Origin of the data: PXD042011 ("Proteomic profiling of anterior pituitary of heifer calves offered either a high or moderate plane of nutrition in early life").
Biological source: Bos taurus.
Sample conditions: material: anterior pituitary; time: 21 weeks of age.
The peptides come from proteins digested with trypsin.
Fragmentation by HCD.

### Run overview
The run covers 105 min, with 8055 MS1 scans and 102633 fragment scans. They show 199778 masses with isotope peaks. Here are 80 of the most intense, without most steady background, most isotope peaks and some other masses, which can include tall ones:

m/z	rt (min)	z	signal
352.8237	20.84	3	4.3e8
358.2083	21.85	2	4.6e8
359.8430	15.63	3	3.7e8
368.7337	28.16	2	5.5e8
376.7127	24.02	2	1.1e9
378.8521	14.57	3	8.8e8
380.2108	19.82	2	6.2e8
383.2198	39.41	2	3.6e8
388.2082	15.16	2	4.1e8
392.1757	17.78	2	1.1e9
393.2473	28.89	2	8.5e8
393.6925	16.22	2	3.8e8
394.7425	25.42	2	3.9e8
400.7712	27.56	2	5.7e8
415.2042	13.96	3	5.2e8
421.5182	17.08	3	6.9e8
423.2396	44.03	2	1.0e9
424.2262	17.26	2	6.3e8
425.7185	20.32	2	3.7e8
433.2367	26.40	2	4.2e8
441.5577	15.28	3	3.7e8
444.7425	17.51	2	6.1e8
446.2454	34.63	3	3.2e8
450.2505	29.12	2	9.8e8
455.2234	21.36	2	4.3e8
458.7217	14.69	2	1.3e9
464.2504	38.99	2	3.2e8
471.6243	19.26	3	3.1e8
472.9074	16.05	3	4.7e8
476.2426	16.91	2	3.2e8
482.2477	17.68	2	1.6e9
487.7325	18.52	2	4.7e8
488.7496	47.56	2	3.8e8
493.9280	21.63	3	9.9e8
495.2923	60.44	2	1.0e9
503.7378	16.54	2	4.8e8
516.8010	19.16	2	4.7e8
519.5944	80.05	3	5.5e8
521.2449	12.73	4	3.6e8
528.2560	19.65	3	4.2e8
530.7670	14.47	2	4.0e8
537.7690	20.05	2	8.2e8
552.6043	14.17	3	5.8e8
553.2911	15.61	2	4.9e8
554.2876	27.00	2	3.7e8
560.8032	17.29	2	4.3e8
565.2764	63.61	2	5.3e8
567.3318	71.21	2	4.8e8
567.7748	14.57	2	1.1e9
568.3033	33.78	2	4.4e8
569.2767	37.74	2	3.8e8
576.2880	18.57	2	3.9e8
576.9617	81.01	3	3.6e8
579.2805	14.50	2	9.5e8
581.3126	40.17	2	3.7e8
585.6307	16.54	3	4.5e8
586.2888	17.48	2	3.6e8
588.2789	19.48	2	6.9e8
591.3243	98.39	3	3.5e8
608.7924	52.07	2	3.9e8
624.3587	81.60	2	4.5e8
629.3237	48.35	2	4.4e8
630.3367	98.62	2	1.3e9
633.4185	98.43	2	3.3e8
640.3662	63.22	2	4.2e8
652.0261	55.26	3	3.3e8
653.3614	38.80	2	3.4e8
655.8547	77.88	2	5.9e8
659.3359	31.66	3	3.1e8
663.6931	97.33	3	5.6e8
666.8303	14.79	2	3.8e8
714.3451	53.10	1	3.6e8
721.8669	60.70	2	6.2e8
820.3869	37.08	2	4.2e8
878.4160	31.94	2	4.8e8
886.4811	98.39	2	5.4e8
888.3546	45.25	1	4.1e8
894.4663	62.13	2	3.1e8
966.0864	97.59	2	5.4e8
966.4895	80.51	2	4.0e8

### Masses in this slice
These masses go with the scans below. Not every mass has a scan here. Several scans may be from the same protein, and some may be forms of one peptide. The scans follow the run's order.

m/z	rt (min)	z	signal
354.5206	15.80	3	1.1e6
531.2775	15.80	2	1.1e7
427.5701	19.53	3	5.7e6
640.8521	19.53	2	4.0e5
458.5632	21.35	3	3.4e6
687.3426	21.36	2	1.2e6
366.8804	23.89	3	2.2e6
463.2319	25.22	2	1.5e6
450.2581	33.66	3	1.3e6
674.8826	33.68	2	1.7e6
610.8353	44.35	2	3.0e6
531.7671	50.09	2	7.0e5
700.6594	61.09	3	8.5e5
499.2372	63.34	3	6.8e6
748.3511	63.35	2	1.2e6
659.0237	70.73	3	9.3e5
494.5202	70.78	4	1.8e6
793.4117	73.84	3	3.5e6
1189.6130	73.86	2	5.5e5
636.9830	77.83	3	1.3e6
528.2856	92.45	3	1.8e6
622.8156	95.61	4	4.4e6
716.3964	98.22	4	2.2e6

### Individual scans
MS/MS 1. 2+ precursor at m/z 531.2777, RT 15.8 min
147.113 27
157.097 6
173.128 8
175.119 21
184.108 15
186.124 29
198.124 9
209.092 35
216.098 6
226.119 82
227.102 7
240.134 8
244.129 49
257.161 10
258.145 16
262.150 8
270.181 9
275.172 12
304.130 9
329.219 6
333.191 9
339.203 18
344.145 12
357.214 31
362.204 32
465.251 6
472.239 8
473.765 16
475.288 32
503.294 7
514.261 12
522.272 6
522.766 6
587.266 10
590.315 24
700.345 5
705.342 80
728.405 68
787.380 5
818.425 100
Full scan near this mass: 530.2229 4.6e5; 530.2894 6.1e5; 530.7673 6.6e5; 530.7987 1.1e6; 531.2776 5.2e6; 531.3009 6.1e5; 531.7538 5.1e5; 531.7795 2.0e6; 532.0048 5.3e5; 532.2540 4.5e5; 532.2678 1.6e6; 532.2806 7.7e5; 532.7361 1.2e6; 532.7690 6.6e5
Labelled peaks:
mz,ion
147.113,y1
275.172,y2
362.204,y3
475.288,y4
590.315,y5
705.342,y6
818.425,y7
473.765,y8 2+
244.129,b2
357.214,b3
472.239,b4
587.266,b5
700.345,b6
787.380,b7
257.161,y2-H2O
258.145,y2-NH3
465.251,y8-NH3 2+
226.119,b2-H2O
227.102,b2-NH3
339.203,b3-H2O
329.219,a3
522.272,prec-H2O 2+
522.766,prec-NH3 2+
216.098,int SQ
344.145,int IDD
Assignment: DKIDDLSQK, almost certain, 99%
From: Laminin subunit alpha-2 (LAMA2, F1MMT2)

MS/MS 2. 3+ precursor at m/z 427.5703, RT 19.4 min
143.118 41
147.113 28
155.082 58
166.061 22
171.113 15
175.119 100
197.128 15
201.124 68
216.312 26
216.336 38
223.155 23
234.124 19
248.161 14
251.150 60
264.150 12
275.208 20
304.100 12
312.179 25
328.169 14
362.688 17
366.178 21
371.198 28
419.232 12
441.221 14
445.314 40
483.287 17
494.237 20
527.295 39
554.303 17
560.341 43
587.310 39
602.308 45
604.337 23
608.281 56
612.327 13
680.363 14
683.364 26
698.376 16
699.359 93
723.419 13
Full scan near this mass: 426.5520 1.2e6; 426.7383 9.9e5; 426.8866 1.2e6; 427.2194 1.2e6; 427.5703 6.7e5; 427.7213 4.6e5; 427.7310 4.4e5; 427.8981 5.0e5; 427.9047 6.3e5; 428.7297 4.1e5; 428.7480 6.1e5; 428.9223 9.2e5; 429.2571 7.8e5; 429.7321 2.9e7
Labelled peaks:
mz,ion
147.113,y1
275.208,y2
445.314,y4
560.341,y5
366.178,b3
494.237,b4
608.281,b5
201.124,a2
Assignment: DLHQNLDGLKK, almost certain, 99%
From: Laminin subunit alpha-2 (LAMA2, F1MMT2)

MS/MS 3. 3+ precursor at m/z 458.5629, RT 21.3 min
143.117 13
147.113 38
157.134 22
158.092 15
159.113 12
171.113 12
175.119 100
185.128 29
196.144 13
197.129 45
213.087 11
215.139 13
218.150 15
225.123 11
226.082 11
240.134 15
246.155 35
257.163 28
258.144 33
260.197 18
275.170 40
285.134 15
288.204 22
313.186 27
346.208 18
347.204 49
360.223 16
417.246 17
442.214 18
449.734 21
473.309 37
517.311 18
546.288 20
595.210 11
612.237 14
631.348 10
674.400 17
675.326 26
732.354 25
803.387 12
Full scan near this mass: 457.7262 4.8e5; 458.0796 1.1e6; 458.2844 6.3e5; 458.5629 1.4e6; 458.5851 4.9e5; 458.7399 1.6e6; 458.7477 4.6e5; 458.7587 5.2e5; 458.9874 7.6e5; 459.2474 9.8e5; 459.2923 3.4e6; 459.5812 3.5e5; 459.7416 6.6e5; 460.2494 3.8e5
Labelled peaks:
mz,ion
175.119,y1
246.155,y2
347.204,y3
517.311,y5
631.348,y6
158.092,y1-NH3
226.082,b2-H2O
612.237,b5-H2O
Assignment: ENDDRLNGLTAR, highly likely, 90%
From: Laminin subunit alpha-2 (LAMA2, F1MMT2)

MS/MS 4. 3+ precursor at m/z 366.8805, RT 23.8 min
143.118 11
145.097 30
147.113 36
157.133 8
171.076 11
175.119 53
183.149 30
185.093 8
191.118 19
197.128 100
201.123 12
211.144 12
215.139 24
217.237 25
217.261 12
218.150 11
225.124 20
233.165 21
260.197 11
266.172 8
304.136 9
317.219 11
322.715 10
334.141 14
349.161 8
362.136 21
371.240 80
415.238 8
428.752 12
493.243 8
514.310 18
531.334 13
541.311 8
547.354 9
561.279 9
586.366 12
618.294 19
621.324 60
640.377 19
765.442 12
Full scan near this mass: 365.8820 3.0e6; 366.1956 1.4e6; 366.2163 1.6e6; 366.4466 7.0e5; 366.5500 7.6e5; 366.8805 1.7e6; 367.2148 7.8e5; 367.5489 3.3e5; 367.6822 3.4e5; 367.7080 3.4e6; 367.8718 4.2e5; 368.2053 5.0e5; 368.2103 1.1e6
Labelled peaks:
mz,ion
175.119,y1
531.334,y4
266.172,y4 2+
322.715,y5 2+
371.240,y6 2+
428.752,y7 2+
415.238,y3-NH3
514.310,y4-NH3
225.124,b2-H2O
215.139,a2
Assignment: EIDPIVTRR, almost certain, 99%
From: Laminin subunit alpha-2 (LAMA2, F1MMT2)

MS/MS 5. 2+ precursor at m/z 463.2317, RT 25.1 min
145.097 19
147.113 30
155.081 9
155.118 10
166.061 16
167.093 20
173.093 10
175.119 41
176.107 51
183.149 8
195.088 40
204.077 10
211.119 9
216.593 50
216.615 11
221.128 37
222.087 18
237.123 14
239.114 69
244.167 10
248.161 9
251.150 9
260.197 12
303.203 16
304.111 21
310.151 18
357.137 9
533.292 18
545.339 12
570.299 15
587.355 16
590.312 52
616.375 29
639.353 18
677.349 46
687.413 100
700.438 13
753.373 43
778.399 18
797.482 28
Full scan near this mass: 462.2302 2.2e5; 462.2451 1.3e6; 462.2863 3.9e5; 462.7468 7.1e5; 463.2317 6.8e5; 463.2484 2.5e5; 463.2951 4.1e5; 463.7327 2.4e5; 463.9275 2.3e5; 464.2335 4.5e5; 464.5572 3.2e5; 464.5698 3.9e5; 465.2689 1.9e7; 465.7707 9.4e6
Labelled peaks:
mz,ion
175.119,y1
533.292,y4
590.312,y5
753.373,y6
173.093,b2
155.081,b2-H2O
145.097,a2
Assignment: ATYGNIMR, highly likely, 95%
From: Laminin subunit alpha-2 (LAMA2, F1MMT2)

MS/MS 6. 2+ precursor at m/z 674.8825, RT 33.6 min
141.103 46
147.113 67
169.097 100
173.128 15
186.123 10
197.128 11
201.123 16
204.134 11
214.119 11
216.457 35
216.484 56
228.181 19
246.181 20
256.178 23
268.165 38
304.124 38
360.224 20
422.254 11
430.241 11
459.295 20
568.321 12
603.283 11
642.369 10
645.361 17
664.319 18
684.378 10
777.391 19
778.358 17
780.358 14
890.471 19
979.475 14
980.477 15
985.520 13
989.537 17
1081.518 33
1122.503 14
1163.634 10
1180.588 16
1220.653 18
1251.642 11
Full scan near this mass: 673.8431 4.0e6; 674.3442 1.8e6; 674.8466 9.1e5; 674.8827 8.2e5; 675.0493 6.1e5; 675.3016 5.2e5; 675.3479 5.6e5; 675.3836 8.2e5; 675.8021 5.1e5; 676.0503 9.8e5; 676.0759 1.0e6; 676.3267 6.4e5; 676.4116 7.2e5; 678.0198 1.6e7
Labelled peaks:
mz,ion
147.113,y1
246.181,y2
360.224,y3
459.295,y4
1163.634,y10
1220.653,y11
186.123,b2
777.391,b7
890.471,b8
989.537,b9
169.097,b2-NH3
Assignment: KGSYNNIIVNVK, almost certain, 99%
From: Laminin subunit alpha-2 (LAMA2, F1MMT2)

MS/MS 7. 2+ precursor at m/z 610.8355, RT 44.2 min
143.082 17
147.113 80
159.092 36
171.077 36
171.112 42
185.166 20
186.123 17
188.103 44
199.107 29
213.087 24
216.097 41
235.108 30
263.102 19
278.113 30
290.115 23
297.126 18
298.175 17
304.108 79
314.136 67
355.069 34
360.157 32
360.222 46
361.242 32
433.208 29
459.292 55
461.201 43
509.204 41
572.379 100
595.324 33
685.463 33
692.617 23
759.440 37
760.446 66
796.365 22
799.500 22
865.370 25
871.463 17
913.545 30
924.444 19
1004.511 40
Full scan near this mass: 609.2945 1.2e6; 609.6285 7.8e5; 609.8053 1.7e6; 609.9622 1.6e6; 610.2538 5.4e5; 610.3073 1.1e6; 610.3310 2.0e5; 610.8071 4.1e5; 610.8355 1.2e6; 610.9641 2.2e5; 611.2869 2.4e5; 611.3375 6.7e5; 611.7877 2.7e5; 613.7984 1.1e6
Relative to scan 6, this peptide measures about 128.09 Da lighter. The peaks in common include that scan's y1, y3 and y4.
Labelled peaks:
mz,ion
147.113,y1
360.222,y3
459.292,y4
572.379,y5
685.463,y6
799.500,y7
913.545,y8
290.115,b3-H2O
Assignment: GSYNNIIVNVK, almost certain, 99%
From: Laminin subunit alpha-2 (LAMA2, F1MMT2)

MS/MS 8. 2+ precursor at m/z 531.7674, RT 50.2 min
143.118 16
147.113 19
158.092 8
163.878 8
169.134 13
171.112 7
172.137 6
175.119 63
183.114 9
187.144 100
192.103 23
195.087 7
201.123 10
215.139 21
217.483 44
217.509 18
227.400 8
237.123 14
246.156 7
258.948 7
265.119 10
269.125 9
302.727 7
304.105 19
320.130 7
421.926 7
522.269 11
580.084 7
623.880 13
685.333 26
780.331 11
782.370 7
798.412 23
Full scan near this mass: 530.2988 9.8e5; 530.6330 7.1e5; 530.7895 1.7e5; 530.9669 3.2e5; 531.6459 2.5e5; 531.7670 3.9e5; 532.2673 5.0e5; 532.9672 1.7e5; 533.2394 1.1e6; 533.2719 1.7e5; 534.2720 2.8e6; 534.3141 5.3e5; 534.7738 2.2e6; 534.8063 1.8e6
Labelled peaks:
mz,ion
175.119,y1
246.156,y2
522.269,y4
685.333,y5
798.412,y6
265.119,b2
158.092,y1-NH3
237.123,a2
Assignment: YTIYFEAR, almost certain, 99%
From: Laminin subunit alpha-2 (LAMA2, F1MMT2)

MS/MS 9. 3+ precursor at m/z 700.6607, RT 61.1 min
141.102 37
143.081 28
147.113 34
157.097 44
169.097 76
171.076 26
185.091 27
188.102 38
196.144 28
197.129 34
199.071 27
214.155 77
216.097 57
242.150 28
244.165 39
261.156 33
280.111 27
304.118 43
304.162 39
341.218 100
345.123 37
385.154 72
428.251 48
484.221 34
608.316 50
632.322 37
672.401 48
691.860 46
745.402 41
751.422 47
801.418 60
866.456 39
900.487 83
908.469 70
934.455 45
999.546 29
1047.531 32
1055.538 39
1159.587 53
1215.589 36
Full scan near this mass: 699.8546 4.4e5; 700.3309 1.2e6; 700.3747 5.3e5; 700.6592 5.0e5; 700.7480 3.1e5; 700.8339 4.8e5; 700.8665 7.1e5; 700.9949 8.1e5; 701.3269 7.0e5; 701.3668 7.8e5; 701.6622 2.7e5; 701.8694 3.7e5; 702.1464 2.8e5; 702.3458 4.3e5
Labelled peaks:
mz,ion
147.113,y1
244.165,y2
751.422,y6
866.456,y7
216.097,b2
199.071,b2-NH3
188.102,a2
Assignment: NTAGINC(+57.02)ETC(+57.02)IDGFFRPK, highly likely, 90%
From: Laminin subunit alpha-2 (LAMA2, F1MMT2)
Probable second peptide in the scan: QIC(+57.02)VVMLESPPK/2 at m/z 700.87, with b2 242.150, y3 341.218, y4 428.251, y7 801.418, y8 900.487, y10 1159.587

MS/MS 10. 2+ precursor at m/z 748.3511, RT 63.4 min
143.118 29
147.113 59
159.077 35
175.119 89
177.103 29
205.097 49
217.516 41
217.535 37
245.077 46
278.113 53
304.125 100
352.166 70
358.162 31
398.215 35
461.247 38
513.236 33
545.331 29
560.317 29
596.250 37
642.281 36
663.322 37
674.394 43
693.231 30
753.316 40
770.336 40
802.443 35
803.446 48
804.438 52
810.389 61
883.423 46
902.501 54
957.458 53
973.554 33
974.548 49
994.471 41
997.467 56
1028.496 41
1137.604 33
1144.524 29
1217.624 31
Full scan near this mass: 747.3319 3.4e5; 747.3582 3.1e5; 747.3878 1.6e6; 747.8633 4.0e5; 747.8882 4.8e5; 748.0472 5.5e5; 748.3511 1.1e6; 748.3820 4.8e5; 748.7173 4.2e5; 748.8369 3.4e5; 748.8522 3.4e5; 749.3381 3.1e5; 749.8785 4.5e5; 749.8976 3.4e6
Labelled peaks:
mz,ion
147.113,y1
398.215,y3
513.236,y4
642.281,y5
770.336,y6
883.423,y7
997.467,y8
1144.524,y9
205.097,b2
352.166,b3
753.316,y6-NH3
596.250,b5-NH3
177.103,a2
Assignment: FGFFNLQEDNHK, almost certain, 99%
From: Laminin subunit alpha-2 (LAMA2, F1MMT2)

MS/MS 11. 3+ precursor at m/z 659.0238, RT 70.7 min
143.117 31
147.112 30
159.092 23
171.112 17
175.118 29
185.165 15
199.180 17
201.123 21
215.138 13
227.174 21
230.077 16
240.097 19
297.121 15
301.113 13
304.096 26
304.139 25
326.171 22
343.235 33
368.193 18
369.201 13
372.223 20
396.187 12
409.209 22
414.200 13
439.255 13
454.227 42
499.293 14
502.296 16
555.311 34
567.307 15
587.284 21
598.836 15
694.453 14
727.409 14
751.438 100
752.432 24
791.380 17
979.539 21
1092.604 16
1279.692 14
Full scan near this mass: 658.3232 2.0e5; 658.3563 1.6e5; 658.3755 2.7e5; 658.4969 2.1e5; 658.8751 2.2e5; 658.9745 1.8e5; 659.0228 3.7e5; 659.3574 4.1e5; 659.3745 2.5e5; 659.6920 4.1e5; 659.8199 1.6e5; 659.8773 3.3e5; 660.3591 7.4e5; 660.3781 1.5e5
Labelled peaks:
mz,ion
175.118,y1
502.296,y4
1279.692,y11
171.112,b2
143.117,a2
Assignment: GIIFQHPEIVAHMDLVR, highly likely, 90%
From: Laminin subunit alpha-2 (LAMA2, F1MMT2)

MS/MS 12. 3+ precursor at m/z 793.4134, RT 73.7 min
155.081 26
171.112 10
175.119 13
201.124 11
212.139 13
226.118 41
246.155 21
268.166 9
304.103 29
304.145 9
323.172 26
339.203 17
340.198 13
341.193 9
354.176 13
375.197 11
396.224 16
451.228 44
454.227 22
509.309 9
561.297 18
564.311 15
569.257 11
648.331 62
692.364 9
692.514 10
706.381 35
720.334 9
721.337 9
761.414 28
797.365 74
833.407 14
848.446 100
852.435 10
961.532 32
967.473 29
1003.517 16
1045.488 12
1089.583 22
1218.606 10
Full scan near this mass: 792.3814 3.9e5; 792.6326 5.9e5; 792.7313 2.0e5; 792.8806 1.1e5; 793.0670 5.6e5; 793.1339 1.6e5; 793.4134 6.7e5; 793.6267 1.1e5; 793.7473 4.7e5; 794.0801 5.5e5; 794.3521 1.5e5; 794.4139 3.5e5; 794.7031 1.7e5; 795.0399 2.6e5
Labelled peaks:
mz,ion
175.119,y1
246.155,y2
375.197,y3
561.297,y5
648.331,y6
761.414,y7
848.446,y8
961.532,y9
1089.583,y10
706.381,y13 2+
171.112,b2
268.166,b3
396.224,b4
509.309,b5
852.435,b8
967.473,b9
201.124,int IS
226.118,int PQ
323.172,int PPQ
339.203,int PQL
354.176,int PQQ
451.228,int PPQQ
454.227,int PQLD
564.311,int PPQQI
569.257,int PQLDD
Assignment: VAPQLDDLDPPQQISISSVEAR, almost certain, 99%
From: Laminin subunit alpha-2 (LAMA2, F1MMT2)

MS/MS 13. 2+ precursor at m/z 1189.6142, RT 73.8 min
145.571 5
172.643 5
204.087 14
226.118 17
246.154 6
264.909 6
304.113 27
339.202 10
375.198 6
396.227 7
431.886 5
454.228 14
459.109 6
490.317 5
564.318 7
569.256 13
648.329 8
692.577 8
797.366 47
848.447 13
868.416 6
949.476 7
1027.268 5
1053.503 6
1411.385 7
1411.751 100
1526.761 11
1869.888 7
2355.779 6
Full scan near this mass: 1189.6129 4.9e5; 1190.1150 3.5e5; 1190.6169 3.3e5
The same neutral mass as scan 12, at another charge and at about the same time. The peaks in common include scan 12's b4, y2, y3, y6 and y8.
Labelled peaks:
mz,ion
246.154,y2
375.198,y3
648.329,y6
848.447,y8
1411.751,y13
1526.761,y14
1869.888,y17
396.227,b4
949.476,b9-H2O
226.118,int PQ
339.202,int PQL
454.228,int PQLD
569.256,int PQLDD
Assignment: VAPQLDDLDPPQQISISSVEAR, highly likely, 90%
From: Laminin subunit alpha-2 (LAMA2, F1MMT2)

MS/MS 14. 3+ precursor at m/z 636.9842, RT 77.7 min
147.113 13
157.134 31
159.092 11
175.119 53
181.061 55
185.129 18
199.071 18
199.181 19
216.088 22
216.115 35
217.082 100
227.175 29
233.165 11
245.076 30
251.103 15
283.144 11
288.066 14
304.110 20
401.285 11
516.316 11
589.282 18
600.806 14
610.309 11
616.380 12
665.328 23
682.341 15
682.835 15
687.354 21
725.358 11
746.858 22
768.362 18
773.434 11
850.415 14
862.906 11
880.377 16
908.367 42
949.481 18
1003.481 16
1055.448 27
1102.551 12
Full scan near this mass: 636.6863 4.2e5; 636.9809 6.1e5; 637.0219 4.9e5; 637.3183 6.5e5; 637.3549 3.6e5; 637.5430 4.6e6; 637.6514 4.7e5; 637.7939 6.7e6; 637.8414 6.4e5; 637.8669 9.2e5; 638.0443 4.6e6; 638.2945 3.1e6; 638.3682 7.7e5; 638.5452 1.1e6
Labelled peaks:
mz,ion
175.119,y1
401.285,y3
516.316,y4
773.434,y6
1003.481,y8
1102.551,y9
862.906,y14 2+
185.129,b2
157.134,a2
159.092,W immonium
Assignment: LADYESKVDDAWDLLR, highly likely, 90%
From: Laminin subunit alpha-2 (LAMA2, F1MMT2)

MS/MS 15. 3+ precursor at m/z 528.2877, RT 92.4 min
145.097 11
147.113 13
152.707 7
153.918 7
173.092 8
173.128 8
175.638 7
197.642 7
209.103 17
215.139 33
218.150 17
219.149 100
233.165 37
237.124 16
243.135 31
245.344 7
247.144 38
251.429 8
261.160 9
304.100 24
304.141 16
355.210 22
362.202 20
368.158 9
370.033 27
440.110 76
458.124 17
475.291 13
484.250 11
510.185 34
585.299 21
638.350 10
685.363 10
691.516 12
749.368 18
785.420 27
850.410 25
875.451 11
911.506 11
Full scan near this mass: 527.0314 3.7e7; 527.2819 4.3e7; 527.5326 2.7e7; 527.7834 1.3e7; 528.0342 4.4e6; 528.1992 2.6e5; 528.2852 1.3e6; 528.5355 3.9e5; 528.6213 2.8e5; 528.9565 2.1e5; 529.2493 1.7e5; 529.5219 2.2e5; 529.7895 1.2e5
Labelled peaks:
mz,ion
147.113,y1
218.150,y2
362.202,y4
475.291,y5
638.350,y6
785.420,y7
173.092,b2
145.097,a2
Assignment: TAVADNLLFYLGSAK, almost certain, 99%
From: Laminin subunit alpha-2 (LAMA2, F1MMT2)

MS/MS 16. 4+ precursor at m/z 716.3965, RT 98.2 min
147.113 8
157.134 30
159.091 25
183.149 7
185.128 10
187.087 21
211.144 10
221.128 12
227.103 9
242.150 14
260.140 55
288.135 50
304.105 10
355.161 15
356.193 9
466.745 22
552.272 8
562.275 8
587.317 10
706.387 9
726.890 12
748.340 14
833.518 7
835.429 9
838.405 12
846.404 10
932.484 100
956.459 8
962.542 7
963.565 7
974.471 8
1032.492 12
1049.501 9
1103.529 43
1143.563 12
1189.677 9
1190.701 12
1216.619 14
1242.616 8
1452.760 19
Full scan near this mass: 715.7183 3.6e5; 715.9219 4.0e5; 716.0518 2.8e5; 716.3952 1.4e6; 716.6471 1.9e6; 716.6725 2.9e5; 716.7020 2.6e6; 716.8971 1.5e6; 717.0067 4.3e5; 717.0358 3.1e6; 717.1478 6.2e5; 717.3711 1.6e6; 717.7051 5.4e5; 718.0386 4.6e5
Labelled peaks:
mz,ion
147.113,y1
587.317,y5
1143.563,y10
1242.616,y11
1452.760,y13
726.890,y13 2+
288.135,b2
260.140,a2
355.161,int PEQ
159.091,W immonium
Assignment: TWVTLKPEQTILPLVDEALQHTTTK, highly likely, 90%
From: Laminin subunit alpha-2 (LAMA2, F1MMT2)
Probable second peptide in the scan: FLVHDSFWALPEQFLGNK/3 at m/z 716.70, with y6 706.387, y7 835.429, y8 932.484, b8 1032.492, b9 1103.529, b10 1216.619

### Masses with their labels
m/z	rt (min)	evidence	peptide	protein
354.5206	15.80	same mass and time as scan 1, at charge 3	DKIDDLSQK	LAMA2
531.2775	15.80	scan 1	DKIDDLSQK	LAMA2
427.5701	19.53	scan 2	DLHQNLDGLKK	LAMA2
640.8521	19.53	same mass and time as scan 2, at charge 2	DLHQNLDGLKK	LAMA2
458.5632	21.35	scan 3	ENDDRLNGLTAR	LAMA2
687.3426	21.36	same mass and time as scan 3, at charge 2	ENDDRLNGLTAR	LAMA2
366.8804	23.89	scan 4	EIDPIVTRR	LAMA2
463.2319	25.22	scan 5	ATYGNIMR	LAMA2
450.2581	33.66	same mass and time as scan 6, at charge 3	KGSYNNIIVNVK	LAMA2
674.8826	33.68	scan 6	KGSYNNIIVNVK	LAMA2
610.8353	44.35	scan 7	GSYNNIIVNVK	LAMA2
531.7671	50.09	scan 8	YTIYFEAR	LAMA2
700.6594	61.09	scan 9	NTAGINC(+57.02)ETC(+57.02)IDGFFRPK	LAMA2
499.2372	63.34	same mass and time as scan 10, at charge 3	FGFFNLQEDNHK	LAMA2
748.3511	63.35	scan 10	FGFFNLQEDNHK	LAMA2
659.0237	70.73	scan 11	GIIFQHPEIVAHMDLVR	LAMA2
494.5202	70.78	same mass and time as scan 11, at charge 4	GIIFQHPEIVAHMDLVR	LAMA2
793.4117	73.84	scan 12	VAPQLDDLDPPQQISISSVEAR	LAMA2
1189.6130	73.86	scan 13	VAPQLDDLDPPQQISISSVEAR	LAMA2
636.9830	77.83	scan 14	LADYESKVDDAWDLLR	LAMA2
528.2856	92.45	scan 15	TAVADNLLFYLGSAK	LAMA2
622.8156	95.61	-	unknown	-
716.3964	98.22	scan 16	TWVTLKPEQTILPLVDEALQHTTTK	LAMA2

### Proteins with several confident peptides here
- Scans 1, 2, 3, 4, 5, 6, 7, 8, 9, 10, 11, 12, 13, 14, 15 and 16: 15 peptides of Laminin subunit alpha-2 (LAMA2, F1MMT2). These scans cover residues 271-279, 390-407, 508-519, 560-581, 1190-1231, 1261-1268, 1349-1356, 1782-1797, 1878-1886, 1996-2007, 2063-2073 and 2168-2194 of its 3122 residues.